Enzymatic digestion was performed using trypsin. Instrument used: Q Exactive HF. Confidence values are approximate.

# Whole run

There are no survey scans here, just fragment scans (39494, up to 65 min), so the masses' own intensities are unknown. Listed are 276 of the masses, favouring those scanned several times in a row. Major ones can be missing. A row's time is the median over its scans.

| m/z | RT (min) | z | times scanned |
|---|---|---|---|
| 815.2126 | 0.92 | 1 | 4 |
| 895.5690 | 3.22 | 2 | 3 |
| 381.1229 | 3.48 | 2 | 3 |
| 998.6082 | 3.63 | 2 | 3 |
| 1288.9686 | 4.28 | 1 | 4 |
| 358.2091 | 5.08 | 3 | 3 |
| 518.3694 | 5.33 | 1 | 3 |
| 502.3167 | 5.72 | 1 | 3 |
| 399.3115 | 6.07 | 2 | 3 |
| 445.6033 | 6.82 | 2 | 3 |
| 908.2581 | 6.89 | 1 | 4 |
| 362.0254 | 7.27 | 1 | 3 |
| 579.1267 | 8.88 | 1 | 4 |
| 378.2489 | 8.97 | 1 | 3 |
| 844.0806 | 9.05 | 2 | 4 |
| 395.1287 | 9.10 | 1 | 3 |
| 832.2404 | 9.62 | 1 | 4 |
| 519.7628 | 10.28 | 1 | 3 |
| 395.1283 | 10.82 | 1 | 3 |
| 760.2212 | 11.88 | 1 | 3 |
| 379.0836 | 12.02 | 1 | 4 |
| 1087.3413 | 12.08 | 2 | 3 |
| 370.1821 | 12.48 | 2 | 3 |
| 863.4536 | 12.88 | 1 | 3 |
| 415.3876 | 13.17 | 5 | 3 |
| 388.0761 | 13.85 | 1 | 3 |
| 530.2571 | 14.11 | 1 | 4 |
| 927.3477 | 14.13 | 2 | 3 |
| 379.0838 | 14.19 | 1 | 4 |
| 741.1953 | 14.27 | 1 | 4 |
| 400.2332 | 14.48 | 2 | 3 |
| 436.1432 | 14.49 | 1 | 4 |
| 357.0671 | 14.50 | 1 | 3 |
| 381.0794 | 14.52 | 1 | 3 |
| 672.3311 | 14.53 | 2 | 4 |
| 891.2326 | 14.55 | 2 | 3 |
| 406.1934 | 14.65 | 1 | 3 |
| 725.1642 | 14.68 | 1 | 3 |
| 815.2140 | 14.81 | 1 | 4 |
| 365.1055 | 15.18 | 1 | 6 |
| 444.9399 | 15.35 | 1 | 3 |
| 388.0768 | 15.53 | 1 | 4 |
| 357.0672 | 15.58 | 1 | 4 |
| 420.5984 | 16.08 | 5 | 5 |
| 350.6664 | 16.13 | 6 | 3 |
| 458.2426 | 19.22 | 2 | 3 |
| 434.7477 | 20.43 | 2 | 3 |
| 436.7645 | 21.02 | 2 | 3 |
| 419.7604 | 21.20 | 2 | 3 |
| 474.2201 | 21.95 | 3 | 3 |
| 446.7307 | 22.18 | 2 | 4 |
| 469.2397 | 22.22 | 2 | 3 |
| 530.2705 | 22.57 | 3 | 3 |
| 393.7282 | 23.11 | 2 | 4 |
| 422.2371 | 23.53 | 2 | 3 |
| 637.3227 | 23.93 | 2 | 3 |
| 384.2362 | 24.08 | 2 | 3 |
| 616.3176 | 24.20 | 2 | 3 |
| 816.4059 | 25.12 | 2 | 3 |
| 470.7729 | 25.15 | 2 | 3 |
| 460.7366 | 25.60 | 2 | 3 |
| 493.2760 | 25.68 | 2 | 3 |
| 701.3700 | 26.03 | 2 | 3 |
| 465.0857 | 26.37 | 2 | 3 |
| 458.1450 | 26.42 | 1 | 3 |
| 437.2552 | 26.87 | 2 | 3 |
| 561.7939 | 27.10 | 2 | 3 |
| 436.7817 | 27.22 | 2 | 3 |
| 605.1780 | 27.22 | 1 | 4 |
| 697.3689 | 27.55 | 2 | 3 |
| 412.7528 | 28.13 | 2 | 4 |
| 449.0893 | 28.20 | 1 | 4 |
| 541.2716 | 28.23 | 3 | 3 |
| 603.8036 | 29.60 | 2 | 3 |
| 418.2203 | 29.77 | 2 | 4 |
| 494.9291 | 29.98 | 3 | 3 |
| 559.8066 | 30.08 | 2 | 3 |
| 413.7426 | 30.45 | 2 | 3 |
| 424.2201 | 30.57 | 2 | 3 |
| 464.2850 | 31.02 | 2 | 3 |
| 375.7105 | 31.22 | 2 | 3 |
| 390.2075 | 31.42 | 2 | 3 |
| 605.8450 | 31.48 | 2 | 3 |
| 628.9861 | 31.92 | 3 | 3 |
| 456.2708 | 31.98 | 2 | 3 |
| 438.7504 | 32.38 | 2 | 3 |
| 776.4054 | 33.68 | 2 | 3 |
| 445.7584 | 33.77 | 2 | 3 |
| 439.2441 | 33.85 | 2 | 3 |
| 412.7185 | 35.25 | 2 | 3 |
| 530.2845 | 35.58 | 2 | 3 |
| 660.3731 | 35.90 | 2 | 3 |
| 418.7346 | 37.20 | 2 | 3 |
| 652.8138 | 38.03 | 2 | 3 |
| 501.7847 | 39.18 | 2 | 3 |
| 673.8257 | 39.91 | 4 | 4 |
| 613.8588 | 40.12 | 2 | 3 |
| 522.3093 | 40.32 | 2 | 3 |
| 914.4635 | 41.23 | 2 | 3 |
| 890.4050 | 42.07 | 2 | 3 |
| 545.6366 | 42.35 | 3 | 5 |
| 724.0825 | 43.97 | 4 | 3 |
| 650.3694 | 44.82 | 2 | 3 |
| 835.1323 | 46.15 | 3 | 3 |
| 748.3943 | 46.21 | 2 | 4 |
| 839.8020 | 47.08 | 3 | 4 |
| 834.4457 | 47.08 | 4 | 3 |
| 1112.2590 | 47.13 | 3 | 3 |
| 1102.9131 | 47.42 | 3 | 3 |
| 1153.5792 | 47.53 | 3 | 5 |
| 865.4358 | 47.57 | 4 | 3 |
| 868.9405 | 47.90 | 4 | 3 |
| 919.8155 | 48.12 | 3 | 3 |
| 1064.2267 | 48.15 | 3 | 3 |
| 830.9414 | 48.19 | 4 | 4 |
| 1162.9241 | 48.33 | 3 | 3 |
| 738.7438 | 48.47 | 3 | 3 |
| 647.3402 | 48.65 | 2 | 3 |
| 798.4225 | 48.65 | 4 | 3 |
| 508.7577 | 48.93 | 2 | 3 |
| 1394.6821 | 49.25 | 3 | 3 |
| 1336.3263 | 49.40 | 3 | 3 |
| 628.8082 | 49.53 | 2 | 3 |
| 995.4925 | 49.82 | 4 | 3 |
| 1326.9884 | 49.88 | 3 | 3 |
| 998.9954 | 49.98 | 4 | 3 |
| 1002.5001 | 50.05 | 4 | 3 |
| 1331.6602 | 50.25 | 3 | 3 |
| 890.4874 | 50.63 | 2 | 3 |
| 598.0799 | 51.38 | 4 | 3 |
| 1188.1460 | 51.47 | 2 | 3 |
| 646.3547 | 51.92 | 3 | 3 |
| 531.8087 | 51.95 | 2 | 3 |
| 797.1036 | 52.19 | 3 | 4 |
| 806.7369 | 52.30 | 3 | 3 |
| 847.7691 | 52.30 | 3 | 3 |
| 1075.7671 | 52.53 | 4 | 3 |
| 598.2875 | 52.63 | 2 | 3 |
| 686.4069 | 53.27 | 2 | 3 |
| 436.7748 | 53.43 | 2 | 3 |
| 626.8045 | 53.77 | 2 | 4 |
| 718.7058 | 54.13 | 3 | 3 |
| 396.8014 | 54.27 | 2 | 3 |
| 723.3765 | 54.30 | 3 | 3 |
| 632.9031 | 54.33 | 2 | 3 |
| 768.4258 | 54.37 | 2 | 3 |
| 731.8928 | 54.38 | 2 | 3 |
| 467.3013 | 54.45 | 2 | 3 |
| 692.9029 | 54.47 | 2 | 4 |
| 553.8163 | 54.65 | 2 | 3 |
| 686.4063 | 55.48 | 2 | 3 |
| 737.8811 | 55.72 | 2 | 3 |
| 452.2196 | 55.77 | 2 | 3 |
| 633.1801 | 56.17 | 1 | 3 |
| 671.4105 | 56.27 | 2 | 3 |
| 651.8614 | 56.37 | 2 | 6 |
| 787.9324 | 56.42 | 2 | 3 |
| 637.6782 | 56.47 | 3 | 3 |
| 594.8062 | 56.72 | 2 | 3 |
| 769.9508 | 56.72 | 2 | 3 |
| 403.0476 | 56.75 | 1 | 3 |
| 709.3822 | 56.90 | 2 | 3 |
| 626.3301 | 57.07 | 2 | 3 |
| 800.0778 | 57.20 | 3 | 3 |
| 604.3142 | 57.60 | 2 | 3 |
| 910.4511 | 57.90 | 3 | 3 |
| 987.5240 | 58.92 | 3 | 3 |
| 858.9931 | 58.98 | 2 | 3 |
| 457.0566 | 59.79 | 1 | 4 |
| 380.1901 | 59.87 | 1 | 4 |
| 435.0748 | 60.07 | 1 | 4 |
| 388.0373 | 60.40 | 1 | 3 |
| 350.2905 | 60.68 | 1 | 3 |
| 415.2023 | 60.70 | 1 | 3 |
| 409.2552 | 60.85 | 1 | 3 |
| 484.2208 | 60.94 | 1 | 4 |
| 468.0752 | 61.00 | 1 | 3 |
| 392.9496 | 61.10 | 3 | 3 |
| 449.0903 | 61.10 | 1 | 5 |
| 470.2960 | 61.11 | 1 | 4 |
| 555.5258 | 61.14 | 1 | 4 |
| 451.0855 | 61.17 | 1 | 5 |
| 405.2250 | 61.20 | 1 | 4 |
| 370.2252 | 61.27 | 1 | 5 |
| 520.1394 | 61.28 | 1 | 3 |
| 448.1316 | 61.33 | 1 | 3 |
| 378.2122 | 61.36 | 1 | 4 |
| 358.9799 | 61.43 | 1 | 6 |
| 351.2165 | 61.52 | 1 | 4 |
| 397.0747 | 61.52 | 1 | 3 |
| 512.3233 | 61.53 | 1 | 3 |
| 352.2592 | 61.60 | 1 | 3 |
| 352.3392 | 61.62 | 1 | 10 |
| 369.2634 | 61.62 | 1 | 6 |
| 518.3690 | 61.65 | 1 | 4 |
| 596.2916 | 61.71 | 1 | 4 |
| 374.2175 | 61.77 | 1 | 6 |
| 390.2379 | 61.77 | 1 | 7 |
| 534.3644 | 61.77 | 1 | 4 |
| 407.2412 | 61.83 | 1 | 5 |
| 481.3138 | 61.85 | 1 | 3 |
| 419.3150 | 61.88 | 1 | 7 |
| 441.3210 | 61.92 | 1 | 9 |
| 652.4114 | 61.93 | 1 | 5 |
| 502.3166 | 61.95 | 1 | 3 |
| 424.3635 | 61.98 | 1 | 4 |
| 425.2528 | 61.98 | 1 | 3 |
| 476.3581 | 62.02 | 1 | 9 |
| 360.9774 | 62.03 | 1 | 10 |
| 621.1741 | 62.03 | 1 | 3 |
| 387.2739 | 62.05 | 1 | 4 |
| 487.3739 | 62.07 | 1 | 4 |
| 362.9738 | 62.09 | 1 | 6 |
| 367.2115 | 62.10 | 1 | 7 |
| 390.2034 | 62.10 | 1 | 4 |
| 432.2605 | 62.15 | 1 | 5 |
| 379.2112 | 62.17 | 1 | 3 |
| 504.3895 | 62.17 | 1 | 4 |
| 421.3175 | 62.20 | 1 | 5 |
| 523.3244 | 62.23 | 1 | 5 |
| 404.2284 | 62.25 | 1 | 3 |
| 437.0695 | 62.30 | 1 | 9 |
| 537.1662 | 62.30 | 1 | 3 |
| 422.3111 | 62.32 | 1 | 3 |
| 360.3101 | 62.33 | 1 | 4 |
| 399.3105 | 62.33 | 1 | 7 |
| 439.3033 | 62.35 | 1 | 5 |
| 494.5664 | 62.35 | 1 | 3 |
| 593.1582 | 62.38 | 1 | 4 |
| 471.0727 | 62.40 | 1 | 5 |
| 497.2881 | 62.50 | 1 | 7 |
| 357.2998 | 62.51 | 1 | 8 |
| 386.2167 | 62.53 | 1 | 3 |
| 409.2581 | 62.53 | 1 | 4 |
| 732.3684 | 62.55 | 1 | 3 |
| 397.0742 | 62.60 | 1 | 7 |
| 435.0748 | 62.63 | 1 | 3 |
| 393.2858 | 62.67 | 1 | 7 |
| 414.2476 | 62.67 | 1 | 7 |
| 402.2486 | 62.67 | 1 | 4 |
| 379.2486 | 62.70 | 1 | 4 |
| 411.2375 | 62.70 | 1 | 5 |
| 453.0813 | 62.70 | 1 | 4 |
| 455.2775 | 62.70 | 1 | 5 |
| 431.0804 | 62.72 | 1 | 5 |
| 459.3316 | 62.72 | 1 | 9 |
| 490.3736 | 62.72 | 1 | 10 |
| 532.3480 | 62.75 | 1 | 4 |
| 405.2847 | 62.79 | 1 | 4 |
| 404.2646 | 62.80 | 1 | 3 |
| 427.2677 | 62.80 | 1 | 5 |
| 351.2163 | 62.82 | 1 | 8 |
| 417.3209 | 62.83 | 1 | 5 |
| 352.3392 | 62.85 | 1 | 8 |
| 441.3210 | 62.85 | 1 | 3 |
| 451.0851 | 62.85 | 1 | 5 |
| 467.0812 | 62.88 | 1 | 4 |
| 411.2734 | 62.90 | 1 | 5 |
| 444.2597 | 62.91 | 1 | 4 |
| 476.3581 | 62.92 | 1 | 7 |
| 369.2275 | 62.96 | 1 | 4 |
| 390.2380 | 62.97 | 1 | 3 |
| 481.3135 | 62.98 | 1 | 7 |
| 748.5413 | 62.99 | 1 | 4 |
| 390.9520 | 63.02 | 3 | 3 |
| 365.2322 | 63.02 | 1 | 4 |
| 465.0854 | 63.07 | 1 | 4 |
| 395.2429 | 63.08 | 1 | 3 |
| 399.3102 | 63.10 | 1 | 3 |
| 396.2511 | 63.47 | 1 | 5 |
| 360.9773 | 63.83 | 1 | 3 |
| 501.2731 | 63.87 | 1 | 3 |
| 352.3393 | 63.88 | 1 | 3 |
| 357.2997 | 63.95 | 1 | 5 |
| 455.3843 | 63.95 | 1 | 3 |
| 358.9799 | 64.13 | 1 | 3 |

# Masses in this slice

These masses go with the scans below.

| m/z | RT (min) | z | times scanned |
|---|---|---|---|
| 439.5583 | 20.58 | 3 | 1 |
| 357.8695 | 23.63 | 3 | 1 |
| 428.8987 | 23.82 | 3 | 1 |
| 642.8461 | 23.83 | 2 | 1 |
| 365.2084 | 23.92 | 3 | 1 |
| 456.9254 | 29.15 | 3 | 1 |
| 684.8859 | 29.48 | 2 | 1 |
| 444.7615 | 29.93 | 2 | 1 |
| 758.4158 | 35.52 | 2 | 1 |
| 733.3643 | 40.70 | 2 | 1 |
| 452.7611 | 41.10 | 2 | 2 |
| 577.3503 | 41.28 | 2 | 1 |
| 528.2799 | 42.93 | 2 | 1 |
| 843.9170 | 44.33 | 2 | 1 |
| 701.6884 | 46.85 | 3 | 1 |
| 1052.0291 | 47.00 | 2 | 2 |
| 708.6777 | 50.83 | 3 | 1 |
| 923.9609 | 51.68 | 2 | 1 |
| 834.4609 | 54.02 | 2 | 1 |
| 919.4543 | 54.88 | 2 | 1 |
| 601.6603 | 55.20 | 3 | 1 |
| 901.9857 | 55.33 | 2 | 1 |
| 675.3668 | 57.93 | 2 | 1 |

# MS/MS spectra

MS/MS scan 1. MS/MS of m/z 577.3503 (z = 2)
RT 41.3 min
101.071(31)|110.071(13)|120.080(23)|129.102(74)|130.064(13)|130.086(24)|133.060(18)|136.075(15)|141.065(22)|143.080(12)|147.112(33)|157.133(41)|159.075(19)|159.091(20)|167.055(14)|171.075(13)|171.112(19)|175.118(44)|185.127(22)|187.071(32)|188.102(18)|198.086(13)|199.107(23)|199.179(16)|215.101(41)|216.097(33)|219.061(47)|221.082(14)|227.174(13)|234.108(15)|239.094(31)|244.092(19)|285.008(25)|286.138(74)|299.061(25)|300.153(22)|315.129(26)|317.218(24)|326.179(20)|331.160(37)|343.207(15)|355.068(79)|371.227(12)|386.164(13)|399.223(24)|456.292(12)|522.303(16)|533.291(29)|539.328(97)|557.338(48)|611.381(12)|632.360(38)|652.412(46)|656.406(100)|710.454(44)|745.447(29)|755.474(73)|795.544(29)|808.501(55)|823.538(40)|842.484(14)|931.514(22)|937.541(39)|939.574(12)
Assignment: VDALVVTLPAR - 99%
Marked peaks: 175.118: y1, 215.101: b2, 286.138: b3, 300.153: internal DAL, 326.179: y3-NH3, 343.207: y3, 371.227: a4, 399.223: b4, 456.292: y4, 539.328: y5-H2O, 557.338: y5, 656.406: y6, 755.474: y7
Probable co-eluting peptide: ADQAIGDKWLVTDGLK (3+, m/z 577.31): 147.112: y1, 187.071: b2, 315.129: b3, 317.218: y3, 386.164: b4, 533.291: y5, 632.360: y6, 745.447: y7, 931.514: y8

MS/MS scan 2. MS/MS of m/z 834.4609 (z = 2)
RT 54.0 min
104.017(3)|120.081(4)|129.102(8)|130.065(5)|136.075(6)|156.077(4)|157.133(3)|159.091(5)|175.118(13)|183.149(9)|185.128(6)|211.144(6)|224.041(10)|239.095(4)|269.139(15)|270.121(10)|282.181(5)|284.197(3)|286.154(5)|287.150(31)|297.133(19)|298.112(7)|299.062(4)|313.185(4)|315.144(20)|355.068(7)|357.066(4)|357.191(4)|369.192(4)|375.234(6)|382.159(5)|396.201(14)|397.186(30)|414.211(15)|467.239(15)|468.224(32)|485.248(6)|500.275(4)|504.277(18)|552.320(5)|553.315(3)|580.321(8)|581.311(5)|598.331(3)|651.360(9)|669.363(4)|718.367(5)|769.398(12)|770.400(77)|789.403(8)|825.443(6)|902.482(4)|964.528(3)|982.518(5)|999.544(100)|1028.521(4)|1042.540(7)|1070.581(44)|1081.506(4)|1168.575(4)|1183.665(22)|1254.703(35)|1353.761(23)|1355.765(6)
Assignment: QWVALAPLAVDESLR - 99%
Marked peaks: 157.133: internal AL-CO, 159.091: W immonium, 175.118: y1, 183.149: internal PL-CO, 185.128: internal AL, 211.144: internal PL, 282.181: internal LAP, 284.197: internal VAL, 286.154: internal WV, 287.150: a2, 297.133: b2-H2O, 298.112: b2-NH3, 315.144: b2, 357.191: internal WVA, 375.234: y3, 396.201: b3-H2O, 397.186: b3-NH3, 414.211: b3, 467.239: b4-H2O, 468.224: b4-NH3, 485.248: b4, 500.275: y9++, 504.277: y4, 580.321: b5-H2O, 581.311: b5-NH3, 598.331: b5, 651.360: b6-H2O, 669.363: b6, 718.367: y6, 789.403: y7, 825.443: precursor-H2O++, 902.482: y8, 982.518: y9-NH3, 999.544: y9, 1070.581: y10, 1183.665: y11, 1254.703: y12, 1353.761: y13

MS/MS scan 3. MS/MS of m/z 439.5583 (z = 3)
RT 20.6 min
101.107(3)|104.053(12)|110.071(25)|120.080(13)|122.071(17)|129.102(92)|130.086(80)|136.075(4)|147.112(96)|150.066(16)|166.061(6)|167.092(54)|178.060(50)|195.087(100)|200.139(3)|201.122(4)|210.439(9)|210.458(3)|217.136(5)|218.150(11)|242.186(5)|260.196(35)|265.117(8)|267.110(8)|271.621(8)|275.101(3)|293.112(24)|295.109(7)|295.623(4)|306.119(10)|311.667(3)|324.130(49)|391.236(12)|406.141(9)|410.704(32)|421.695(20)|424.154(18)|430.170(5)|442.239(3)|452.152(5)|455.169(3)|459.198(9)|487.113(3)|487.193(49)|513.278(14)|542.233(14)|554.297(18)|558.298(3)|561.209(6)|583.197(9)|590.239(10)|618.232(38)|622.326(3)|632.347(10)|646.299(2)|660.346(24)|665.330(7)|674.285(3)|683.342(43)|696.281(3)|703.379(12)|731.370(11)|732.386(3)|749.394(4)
Assignment: unassigned
Several fragments fit a peptide of similar m/z: GHEYMLK (2+, m/z 439.22): 147.112: y1, 195.087: b2, 260.196: y2, 324.130: b3, 391.236: y3, 487.193: b4, 554.297: y4, 618.232: b5, 683.342: y5

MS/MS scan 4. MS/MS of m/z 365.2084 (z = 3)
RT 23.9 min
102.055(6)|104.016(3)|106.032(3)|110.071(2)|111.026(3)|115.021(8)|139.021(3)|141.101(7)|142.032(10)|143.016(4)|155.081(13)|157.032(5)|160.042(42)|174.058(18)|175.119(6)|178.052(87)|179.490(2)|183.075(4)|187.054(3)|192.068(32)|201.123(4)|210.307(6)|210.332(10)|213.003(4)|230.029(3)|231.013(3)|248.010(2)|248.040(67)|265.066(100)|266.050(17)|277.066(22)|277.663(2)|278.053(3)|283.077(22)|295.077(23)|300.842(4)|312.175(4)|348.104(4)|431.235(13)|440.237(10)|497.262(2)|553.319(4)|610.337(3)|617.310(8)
Assignment: LEQILGQHR - 90%
Marked peaks: 102.055: E immonium, 110.071: H immonium, 175.119: y1, 312.175: y2, 440.237: y3, 497.262: y4, 610.337: y5

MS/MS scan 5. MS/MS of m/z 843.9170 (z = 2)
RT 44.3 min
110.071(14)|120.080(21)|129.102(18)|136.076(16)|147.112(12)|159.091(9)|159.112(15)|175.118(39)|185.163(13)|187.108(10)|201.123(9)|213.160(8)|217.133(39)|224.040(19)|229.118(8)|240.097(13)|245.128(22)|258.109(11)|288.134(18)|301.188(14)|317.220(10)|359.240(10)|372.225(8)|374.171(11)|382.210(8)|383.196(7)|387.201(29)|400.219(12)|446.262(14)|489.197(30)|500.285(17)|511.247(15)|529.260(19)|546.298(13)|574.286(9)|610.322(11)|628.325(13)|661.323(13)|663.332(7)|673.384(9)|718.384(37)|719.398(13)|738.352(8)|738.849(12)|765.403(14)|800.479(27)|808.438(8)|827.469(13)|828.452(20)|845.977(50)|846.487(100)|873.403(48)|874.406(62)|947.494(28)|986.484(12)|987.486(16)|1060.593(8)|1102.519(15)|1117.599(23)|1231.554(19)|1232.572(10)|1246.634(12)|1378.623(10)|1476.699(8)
Assignment: LVPFEDLPDDQVGSR - 90%
Marked peaks: 120.080: F immonium, 175.118: y1, 185.163: a2, 213.160: b2, 546.298: y5, 661.323: y6, 873.403: y8, 986.484: y9

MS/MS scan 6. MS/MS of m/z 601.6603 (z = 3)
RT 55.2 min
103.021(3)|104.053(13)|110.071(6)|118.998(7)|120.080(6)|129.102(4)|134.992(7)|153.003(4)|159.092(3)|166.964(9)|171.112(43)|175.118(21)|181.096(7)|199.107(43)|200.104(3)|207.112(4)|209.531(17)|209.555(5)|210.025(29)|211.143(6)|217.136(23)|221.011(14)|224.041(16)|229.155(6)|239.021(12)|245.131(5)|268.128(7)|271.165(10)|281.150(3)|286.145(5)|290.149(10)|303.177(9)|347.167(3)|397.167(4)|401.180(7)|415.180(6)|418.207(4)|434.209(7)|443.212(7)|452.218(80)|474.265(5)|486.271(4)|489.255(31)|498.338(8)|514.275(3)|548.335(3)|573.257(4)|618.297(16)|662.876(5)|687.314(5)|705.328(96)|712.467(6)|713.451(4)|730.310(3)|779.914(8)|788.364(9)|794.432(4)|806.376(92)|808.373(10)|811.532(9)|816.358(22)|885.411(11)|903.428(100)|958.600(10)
Assignment: MLSFGGDHFVTLPLLR - 90%
Marked peaks: 104.053: M immonium, 110.071: H immonium, 120.080: F immonium, 175.118: y1, 217.136: a2, 245.131: b2, 498.338: y4, 548.335: y9++, 662.876: y12++, 712.467: y6, 779.914: y14++, 811.532: y7, 958.600: y8

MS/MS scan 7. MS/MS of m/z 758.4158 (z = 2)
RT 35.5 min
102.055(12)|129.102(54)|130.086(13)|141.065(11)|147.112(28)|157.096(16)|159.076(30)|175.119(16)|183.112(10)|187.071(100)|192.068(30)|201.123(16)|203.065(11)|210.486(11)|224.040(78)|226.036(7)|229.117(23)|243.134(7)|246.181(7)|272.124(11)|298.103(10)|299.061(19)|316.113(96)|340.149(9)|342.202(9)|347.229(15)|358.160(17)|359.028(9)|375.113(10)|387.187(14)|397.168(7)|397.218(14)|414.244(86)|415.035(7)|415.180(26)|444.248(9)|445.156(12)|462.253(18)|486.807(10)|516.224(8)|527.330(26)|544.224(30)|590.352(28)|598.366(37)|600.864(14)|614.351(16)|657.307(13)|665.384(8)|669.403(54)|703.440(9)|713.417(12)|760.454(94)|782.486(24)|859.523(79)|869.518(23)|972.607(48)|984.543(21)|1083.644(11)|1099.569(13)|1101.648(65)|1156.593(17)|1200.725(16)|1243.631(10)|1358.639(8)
Assignment: GEEVEIVGIKDTVK - 50%; or GEEVEIVGLKDTVK - 50%
The sequence fits with Ile and with Leu.
Marked peaks (best match): 102.055: E immonium, 129.102: y1-H2O, 130.086: y1-NH3, 147.112: y1, 157.096: internal VG, 159.076: a2, 183.112: internal TV-H2O, 187.071: b2, 201.123: internal TV, 229.117: internal EV, 243.134: internal EI, 246.181: y2, 298.103: b3-H2O, 316.113: b3, 340.149: internal EEV-H2O, 342.202: internal VEI, 347.229: y3, 358.160: internal EEV, 387.187: a4, 397.168: b4-H2O, 415.180: b4, 444.248: y4-H2O, 462.253: y4, 486.807: y9++, 544.224: b5, 590.352: y5, 600.864: y11++, 657.307: b6, 665.384: y12++, 760.454: y7, 859.523: y8, 972.607: y9, 1083.644: y10-H2O, 1101.648: y10, 1200.725: y11

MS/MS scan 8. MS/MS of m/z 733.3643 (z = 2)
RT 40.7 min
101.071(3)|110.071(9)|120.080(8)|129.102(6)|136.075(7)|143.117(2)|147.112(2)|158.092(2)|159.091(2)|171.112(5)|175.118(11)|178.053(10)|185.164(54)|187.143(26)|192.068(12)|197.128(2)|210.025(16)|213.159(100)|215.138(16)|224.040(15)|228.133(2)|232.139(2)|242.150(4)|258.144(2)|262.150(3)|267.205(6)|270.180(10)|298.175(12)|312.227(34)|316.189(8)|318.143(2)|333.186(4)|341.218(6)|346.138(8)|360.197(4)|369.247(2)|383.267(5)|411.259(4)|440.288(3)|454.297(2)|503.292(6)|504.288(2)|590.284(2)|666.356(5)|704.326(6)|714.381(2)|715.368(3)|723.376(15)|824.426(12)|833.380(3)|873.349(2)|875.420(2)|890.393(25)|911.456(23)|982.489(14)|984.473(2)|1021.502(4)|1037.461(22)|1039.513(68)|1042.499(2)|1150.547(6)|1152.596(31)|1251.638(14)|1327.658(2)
Assignment: TLTLFGENTEQGR - 99%
Marked peaks: 101.071: Q immonium, 120.080: F immonium, 158.092: y1-NH3, 175.118: y1, 187.143: a2, 197.128: b2-H2O, 215.138: b2, 232.139: y2, 298.175: b3-H2O, 316.189: b3, 360.197: y3, 411.259: b4-H2O, 590.284: y5, 704.326: y6, 833.380: y7, 890.393: y8, 1037.461: y9, 1150.547: y10
Probable co-eluting peptide: VLVIGASTGYGLASR (2+, m/z 732.42): 213.159: b2, 262.150: y2, 312.227: b3, 333.186: y3, 503.292: y5, 666.356: y6, 723.376: y7, 824.426: y8, 911.456: y9, 982.489: y10, 1039.513: y11, 1152.596: y12

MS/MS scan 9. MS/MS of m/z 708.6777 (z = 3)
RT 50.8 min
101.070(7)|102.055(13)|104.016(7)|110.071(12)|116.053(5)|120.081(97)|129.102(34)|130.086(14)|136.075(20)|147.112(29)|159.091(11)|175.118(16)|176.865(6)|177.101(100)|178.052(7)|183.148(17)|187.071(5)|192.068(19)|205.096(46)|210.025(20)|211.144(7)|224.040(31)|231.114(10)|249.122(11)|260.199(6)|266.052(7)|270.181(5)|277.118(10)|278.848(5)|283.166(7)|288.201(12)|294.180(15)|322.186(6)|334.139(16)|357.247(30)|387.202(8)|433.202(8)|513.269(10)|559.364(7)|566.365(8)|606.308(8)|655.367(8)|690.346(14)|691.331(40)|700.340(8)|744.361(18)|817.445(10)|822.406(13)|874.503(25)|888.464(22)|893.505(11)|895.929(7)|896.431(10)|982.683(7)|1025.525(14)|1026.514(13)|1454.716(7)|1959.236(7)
Assignment: GFEFGVFEWHANGTSTPIK - 99%
Marked peaks: 102.055: E immonium, 110.071: H immonium, 120.081: F immonium, 129.102: y1-H2O, 130.086: y1-NH3, 147.112: y1, 159.091: W immonium, 177.101: a2, 183.148: internal PI-CO, 205.096: b2, 211.144: internal PI, 249.122: internal FE-CO, 260.199: y2, 277.118: internal FE, 334.139: b3, 357.247: y3, 433.202: internal EFGV, 513.269: y10++, 606.308: y11++, 744.361: y13++, 817.445: y8, 822.406: y15++, 888.464: y9, 895.929: y16++, 896.431: y16++ iso1, 1025.525: y10

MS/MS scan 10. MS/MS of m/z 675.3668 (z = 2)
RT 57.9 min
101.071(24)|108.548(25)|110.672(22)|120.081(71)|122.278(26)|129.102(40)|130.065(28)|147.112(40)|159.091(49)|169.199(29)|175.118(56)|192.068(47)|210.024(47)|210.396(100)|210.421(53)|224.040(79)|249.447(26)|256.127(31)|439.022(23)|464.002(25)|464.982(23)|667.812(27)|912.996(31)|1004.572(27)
Assignment: no peptide assigned

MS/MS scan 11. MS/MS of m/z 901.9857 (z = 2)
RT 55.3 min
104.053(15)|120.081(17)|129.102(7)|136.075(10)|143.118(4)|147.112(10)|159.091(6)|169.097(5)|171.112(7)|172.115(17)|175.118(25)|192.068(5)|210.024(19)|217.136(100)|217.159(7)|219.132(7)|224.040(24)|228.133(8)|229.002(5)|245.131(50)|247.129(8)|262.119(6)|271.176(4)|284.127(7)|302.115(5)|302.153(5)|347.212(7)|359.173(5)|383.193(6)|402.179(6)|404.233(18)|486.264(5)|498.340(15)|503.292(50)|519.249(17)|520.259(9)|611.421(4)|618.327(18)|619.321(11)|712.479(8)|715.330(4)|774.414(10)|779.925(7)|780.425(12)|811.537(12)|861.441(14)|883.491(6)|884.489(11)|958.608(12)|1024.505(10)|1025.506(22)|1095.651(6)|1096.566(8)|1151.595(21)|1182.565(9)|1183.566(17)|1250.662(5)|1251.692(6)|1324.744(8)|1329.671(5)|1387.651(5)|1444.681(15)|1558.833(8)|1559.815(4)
The same neutral mass as scan 6, at another charge and at about the same time. The peaks in common include that scan's b2, y1, y4, y6, y7, y8 and y14++.
Assignment: MLSFGGDHFVTLPLLR - 99%
Marked peaks: 104.053: M immonium, 120.081: F immonium, 175.118: y1, 217.136: a2, 245.131: b2, 262.119: internal FGG, 271.176: y2-NH3, 498.340: y4, 611.421: y5, 712.479: y6, 779.925: y14++, 780.425: y14++ iso1, 811.537: y7, 958.608: y8, 1095.651: y9, 1324.744: y12, 1558.833: y14
Probable co-eluting peptide: MIIGGFSAYSGVVDWAK (2+, m/z 900.95): 147.112: y1, 618.327: y5, 619.321: b6, 774.414: y7, 861.441: y8, 1024.505: y9

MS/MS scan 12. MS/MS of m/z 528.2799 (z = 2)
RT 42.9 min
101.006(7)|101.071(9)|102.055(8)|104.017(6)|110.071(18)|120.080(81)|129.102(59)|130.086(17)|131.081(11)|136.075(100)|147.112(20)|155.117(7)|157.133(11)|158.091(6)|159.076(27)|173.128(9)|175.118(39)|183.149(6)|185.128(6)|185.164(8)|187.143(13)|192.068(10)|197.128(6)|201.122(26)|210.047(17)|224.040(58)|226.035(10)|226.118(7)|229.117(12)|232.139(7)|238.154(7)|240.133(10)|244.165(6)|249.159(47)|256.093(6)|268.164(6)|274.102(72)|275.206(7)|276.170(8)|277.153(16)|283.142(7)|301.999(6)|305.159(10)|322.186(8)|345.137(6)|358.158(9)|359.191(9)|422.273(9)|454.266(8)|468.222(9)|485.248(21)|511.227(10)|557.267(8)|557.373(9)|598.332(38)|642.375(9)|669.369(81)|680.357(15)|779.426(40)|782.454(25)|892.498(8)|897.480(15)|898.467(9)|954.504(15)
Assignment: TGDIAIYFR - 99%
Marked peaks: 120.080: F immonium, 131.081: a2, 136.075: Y immonium, 157.133: internal IA-CO, 158.091: y1-NH3, 159.076: b2, 175.118: y1, 185.128: internal IA, 201.122: internal DI-CO, 229.117: internal DI, 249.159: internal IY-CO, 256.093: b3-H2O, 274.102: b3, 277.153: internal IY, 305.159: y2-NH3, 322.186: y2, 468.222: y3-NH3, 485.248: y3, 598.332: y4, 669.369: y5, 782.454: y6, 897.480: y7, 954.504: y8

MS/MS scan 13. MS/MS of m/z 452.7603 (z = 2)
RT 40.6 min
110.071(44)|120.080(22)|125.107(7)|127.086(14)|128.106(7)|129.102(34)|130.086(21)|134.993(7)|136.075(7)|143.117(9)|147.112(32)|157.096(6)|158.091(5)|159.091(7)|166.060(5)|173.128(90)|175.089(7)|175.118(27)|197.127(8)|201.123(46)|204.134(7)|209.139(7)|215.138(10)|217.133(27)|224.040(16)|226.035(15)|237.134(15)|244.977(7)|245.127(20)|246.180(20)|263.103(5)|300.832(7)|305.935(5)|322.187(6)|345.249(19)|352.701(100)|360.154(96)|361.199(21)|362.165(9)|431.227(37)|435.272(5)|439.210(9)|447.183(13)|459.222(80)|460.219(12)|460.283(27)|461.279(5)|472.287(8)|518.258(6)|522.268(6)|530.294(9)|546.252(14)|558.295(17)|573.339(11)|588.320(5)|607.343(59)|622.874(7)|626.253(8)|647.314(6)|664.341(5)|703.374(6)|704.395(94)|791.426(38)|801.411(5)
Assignment: ISPFDVVK - 99%
Marked peaks: 120.080: F immonium, 129.102: y1-H2O, 130.086: y1-NH3, 147.112: y1, 173.128: a2, 201.123: b2, 217.133: internal PF-CO, 245.127: internal PF, 246.180: y2, 263.103: internal FD, 345.249: y3, 352.701: y6++, 360.154: internal PFD, 447.183: internal SPFD, 459.222: internal PFDV, 607.343: y5, 704.395: y6, 791.426: y7

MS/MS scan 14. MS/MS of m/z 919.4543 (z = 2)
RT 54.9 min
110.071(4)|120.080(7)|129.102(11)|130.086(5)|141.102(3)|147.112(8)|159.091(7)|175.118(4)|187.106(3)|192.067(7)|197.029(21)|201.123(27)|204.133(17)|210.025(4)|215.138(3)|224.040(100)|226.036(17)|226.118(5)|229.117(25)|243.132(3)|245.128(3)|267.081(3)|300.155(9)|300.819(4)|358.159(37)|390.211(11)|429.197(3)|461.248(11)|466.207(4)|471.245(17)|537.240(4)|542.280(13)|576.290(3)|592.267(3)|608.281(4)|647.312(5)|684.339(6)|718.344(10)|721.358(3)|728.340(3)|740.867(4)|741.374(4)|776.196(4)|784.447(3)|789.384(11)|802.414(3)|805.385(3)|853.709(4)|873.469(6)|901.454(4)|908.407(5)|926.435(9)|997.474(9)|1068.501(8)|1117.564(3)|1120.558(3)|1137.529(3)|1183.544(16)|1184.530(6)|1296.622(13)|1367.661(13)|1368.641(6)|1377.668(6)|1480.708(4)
Assignment: DIELALDAAHAAADAWGK - 99%
Marked peaks: 110.071: H immonium, 129.102: y1-H2O, 130.086: y1-NH3, 147.112: y1, 159.091: W immonium, 187.106: y2-NH3, 201.123: a2, 204.133: y2, 215.138: internal IE-CO, 229.117: b2, 243.132: internal IE, 300.155: internal ALD, 358.159: b3, 390.211: y3, 461.248: y4, 471.245: b4, 542.280: b5, 592.267: y12++, 647.312: y6, 684.339: y14++, 718.344: y7, 740.867: y15++, 741.374: y15++ iso1, 789.384: y8, 926.435: y9, 997.474: y10, 1068.501: y11, 1120.558: b11, 1183.544: y12, 1296.622: y13, 1367.661: y14, 1377.668: b14

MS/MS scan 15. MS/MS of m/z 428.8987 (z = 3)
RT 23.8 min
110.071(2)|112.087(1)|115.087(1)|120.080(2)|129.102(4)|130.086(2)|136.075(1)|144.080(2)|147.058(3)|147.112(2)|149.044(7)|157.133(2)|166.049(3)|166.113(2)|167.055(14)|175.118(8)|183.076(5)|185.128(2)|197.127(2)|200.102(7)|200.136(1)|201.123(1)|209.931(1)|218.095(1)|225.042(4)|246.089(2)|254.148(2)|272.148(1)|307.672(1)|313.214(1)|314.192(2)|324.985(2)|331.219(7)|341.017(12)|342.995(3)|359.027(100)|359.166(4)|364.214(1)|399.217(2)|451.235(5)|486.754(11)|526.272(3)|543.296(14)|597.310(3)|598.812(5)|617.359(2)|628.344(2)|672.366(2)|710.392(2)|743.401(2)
Assignment: AQIAC[+71.0371]LAPDRR - 90%
Marked peaks: 112.087: R-NH3 immonium, 166.113: y2++, 175.118: y1, 183.076: b2-NH3, 200.102: b2, 307.672: y5++, 314.192: y2-NH3, 331.219: y2, 364.214: y6++, 451.235: y7++, 486.754: y8++, 526.272: y4-NH3, 543.296: y4, 597.310: y5-NH3, 598.812: y10-NH3++, 710.392: y6-NH3

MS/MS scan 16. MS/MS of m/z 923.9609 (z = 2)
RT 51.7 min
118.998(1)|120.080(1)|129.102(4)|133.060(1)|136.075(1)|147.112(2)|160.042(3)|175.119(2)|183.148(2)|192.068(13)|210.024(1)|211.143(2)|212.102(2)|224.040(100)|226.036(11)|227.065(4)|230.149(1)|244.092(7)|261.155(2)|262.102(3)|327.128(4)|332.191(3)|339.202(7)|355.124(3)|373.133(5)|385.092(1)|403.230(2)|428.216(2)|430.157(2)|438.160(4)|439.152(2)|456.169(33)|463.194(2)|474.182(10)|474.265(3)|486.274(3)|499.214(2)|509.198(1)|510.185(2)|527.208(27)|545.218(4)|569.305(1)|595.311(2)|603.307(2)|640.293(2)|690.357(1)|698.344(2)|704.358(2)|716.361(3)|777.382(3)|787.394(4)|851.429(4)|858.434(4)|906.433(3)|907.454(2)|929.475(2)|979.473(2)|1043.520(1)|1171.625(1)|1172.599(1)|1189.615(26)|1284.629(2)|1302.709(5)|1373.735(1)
Assignment: [Acetyl]-SDQTALPLQFTEAAANK - 99%
Marked peaks: 120.080: F immonium, 129.102: y1-H2O, 147.112: y1, 183.148: internal LP-CO, 211.143: internal LP, 227.065: b2-H2O, 244.092: internal DQ, 261.155: y2, 332.191: y3, 339.202: internal PLQ, 355.124: b3-H2O, 373.133: b3, 403.230: y4, 456.169: b4-H2O, 474.182: b4, 474.265: y5, 527.208: b5-H2O, 545.218: b5, 595.311: y11++, 603.307: y6, 640.293: b6-H2O, 704.358: y7, 716.361: internal PLQFTE, 851.429: y8, 979.473: y9, 1171.625: y11-H2O, 1172.599: y11-NH3, 1189.615: y11, 1302.709: y12, 1373.735: y13

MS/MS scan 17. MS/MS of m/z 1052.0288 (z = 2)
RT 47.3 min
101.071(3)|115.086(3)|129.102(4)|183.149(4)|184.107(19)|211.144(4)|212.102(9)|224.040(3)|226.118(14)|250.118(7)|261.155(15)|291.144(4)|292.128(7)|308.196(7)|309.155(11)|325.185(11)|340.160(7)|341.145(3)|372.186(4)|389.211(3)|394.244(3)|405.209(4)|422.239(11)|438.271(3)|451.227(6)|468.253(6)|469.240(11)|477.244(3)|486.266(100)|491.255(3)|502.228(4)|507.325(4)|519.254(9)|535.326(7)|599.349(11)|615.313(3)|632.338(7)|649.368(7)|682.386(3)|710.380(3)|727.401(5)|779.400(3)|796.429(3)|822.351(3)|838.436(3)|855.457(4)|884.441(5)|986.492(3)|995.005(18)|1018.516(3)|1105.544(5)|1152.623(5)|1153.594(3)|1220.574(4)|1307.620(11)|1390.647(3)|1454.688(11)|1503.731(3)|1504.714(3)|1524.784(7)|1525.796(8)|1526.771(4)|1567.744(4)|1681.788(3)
Assignment: NPPLNLFSDSYQQLPQNK - 99%
Marked peaks: 101.071: Q immonium, 129.102: y1-H2O, 183.149: internal PL-CO, 184.107: a2, 211.144: internal PL, 212.102: b2, 226.118: internal PQ, 261.155: y2, 291.144: b3-H2O, 292.128: b3-NH3, 308.196: internal PPL, 309.155: b3, 325.185: internal PLN, 340.160: internal PQN, 372.186: y3-NH3, 389.211: y3, 394.244: a4, 405.209: b4-NH3, 422.239: b4, 438.271: internal PLNL, 468.253: y4-H2O, 469.240: y4-NH3, 486.266: y4, 519.254: b5-NH3, 599.349: y5, 632.338: b6-NH3, 649.368: b6, 682.386: internal PPLNLF, 710.380: y6-NH3, 727.401: y6, 779.400: b7-NH3, 796.429: b7, 838.436: y7-NH3, 855.457: y7, 986.492: y17-NH3++, 995.005: y17++, 1018.516: y8, 1105.544: y9, 1220.574: y10, 1307.620: y11, 1454.688: y12, 1504.714: b13, 1567.744: y13, 1681.788: y14

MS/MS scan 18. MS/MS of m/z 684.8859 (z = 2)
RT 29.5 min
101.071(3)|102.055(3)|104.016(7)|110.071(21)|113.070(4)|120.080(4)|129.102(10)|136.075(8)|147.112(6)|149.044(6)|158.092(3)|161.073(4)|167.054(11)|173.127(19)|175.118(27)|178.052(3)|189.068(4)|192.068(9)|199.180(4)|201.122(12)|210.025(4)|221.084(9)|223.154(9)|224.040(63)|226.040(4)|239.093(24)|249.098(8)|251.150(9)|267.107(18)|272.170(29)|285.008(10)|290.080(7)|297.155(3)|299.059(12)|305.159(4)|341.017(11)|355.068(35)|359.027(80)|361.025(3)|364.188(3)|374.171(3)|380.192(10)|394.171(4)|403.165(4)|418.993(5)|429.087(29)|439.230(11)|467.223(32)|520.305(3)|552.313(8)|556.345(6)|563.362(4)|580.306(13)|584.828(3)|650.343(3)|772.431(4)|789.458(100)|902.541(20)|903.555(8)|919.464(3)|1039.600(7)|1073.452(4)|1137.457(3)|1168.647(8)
Assignment: TVEHIPEFIKR - 99%
Marked peaks: 102.055: E immonium, 110.071: H immonium, 120.080: F immonium, 158.092: y1-NH3, 173.127: a2, 175.118: y1, 201.122: b2, 374.171: internal PEF, 380.192: internal EHI, 439.230: a4, 467.223: b4, 520.305: y8++, 552.313: a5, 563.362: y4, 580.306: b5, 584.828: y9++, 772.431: y6-NH3, 789.458: y6, 902.541: y7, 1039.600: y8, 1168.647: y9

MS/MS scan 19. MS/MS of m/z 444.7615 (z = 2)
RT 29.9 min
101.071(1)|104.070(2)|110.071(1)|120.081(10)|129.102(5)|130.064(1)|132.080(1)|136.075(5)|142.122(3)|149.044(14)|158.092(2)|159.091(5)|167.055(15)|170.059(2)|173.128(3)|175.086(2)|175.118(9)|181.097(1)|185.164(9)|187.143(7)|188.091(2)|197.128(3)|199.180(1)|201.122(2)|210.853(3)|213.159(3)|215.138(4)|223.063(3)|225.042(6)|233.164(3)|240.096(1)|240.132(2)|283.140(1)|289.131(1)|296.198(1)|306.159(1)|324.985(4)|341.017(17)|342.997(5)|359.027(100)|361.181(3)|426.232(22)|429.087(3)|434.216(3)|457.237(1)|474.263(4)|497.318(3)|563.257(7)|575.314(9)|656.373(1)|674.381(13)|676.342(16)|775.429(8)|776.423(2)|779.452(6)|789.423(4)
Assignment: ITVTLGER - 99%
Marked peaks: 158.092: y1-NH3, 175.118: y1, 187.143: a2, 197.128: b2-H2O, 215.138: b2, 296.198: b3-H2O, 361.181: y3, 457.237: y4-NH3, 474.263: y4, 575.314: y5, 656.373: y6-H2O, 674.381: y6, 775.429: y7

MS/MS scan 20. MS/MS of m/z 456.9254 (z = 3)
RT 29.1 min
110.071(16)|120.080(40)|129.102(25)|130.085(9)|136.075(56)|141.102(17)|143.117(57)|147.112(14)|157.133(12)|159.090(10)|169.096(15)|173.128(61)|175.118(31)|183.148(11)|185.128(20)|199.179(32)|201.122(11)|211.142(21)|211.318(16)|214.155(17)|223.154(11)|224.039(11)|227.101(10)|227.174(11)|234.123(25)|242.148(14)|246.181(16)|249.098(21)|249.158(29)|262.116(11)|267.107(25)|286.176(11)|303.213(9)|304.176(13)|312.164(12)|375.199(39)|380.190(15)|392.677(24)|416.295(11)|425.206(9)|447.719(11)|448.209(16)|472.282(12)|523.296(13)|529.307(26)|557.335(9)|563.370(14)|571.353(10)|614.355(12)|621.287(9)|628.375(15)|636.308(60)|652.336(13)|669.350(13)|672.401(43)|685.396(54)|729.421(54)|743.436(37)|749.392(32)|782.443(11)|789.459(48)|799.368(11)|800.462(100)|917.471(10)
Same neutral mass as scan 18, in a different charge state and at about the same time. Shared peaks include scan 18's b2, y1, y4 and y6.
Assignment: TVEHIPEFIKR - 99%
Marked peaks: 110.071: H immonium, 120.080: F immonium, 173.128: a2, 175.118: y1, 201.122: b2, 303.213: y2, 416.295: y3, 563.370: y4, 789.459: y6

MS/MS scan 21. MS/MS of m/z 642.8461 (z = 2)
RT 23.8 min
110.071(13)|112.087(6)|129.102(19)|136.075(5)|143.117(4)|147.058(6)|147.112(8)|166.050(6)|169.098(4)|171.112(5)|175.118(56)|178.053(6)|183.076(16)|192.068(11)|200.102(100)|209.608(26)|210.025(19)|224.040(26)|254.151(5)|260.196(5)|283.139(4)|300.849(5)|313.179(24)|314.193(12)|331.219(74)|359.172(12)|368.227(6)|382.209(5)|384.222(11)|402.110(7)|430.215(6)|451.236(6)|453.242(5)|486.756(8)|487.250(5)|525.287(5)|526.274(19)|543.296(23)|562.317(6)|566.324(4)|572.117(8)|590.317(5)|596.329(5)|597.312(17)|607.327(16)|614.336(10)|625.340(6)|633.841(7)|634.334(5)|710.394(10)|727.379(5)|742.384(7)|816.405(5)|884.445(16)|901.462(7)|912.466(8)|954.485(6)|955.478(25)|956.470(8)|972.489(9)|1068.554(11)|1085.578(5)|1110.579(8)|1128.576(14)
The same neutral mass as scan 15, at another charge and at about the same time. Recurring here: that scan's b2, y1, y2, y4, y7++ and y8++.
Assignment: AQIAC[+71.0371]LAPDRR - 90%
Marked peaks: 112.087: R-NH3 immonium, 169.098: internal AP, 175.118: y1, 183.076: b2-NH3, 200.102: b2, 314.193: y2-NH3, 331.219: y2, 359.172: internal IAC[+71.0371], 384.222: b4, 451.236: y7++, 486.756: y8++, 525.287: y4-H2O, 526.274: y4-NH3, 543.296: y4, 596.329: y5-H2O, 597.312: y5-NH3, 607.327: y10++, 614.336: y5, 633.841: precursor-H2O++, 634.334: precursor-NH3++, 710.394: y6-NH3, 742.384: b7, 884.445: y7-NH3, 901.462: y7, 954.485: b9, 955.478: y8-NH3, 972.489: y8, 1068.554: y9-NH3, 1085.578: y9, 1110.579: b10

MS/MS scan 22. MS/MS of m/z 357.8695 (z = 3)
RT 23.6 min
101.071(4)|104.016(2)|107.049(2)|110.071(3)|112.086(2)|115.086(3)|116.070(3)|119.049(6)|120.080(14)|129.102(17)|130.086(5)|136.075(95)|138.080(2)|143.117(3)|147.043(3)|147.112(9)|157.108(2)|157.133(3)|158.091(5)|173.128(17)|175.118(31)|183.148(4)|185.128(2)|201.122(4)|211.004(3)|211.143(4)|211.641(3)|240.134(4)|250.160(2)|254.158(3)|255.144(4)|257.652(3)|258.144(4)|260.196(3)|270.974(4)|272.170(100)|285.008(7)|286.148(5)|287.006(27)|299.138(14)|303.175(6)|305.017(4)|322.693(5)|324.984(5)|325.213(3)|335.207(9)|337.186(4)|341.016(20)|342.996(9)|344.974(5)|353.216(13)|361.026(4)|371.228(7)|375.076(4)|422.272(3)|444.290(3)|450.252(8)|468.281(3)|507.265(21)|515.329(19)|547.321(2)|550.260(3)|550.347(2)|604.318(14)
Assignment: EKLPPGFQR - 99%
Marked peaks: 101.071: Q immonium, 112.086: R-NH3 immonium, 120.080: F immonium, 157.108: y1-H2O, 158.091: y1-NH3, 175.118: y1, 240.134: b2-H2O, 258.144: b2, 286.148: y2-NH3, 303.175: y2, 353.216: b3-H2O, 371.228: b3, 468.281: b4, 507.265: y4, 547.321: b5-H2O, 604.318: y5

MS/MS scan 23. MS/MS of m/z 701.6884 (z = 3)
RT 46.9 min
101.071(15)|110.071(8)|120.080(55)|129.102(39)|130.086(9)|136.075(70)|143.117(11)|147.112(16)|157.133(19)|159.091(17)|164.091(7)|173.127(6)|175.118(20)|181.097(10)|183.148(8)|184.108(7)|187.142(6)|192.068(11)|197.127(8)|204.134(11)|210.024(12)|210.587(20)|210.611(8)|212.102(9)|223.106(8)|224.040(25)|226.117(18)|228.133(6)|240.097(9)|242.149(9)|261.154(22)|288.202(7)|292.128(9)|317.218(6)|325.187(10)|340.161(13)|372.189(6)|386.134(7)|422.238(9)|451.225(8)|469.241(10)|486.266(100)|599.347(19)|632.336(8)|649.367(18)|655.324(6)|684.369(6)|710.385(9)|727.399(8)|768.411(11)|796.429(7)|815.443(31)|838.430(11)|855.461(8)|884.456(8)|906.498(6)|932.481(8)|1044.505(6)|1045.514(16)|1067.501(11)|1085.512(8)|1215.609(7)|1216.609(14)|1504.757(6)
The same neutral mass as scan 17, at another charge and at about the same time. The peaks in common include scan 17's b4, b6, b7, y2, y4, y5, y6 and y7.
Assignment: NPPLNLFSDSYQQLPQNK - 99%
Marked peaks: 101.071: Q immonium, 120.080: F immonium, 129.102: y1-H2O, 130.086: y1-NH3, 136.075: Y immonium, 147.112: y1, 184.108: a2, 212.102: b2, 226.117: internal PQ, 228.133: internal LN, 242.149: internal QL, 261.154: y2, 292.128: b3-NH3, 325.187: internal PLN, 340.161: internal PQN, 372.189: y3-NH3, 422.238: b4, 469.241: y4-NH3, 486.266: y4, 599.347: y5, 632.336: b6-NH3, 649.367: b6, 710.385: y6-NH3, 727.399: y6, 796.429: b7, 838.430: y7-NH3, 855.461: y7, 1067.501: b10-H2O, 1085.512: b10

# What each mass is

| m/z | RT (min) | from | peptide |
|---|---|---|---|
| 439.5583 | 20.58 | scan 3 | unassigned |
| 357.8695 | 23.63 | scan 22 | EKLPPGFQR |
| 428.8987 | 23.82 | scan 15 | AQIAC[+71.0371]LAPDRR |
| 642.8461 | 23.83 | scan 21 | AQIAC[+71.0371]LAPDRR |
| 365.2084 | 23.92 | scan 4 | LEQILGQHR |
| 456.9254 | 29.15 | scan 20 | TVEHIPEFIKR |
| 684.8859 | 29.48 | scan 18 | TVEHIPEFIKR |
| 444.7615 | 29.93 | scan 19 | ITVTLGER |
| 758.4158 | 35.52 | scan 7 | GEEVEIVGIKDTVK (I or L uncertain) |
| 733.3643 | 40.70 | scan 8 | TLTLFGENTEQGR |
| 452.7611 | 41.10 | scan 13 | ISPFDVVK |
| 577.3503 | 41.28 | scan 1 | VDALVVTLPAR |
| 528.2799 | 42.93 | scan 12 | TGDIAIYFR |
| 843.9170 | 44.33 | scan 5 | LVPFEDLPDDQVGSR |
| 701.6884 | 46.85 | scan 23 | NPPLNLFSDSYQQLPQNK |
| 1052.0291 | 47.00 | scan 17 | NPPLNLFSDSYQQLPQNK |
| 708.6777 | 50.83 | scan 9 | GFEFGVFEWHANGTSTPIK |
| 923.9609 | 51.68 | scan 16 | [Acetyl]-SDQTALPLQFTEAAANK |
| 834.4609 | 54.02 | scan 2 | QWVALAPLAVDESLR |
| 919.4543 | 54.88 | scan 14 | DIELALDAAHAAADAWGK |
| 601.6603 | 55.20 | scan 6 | MLSFGGDHFVTLPLLR |
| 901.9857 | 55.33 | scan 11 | MLSFGGDHFVTLPLLR |
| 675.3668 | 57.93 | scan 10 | unassigned |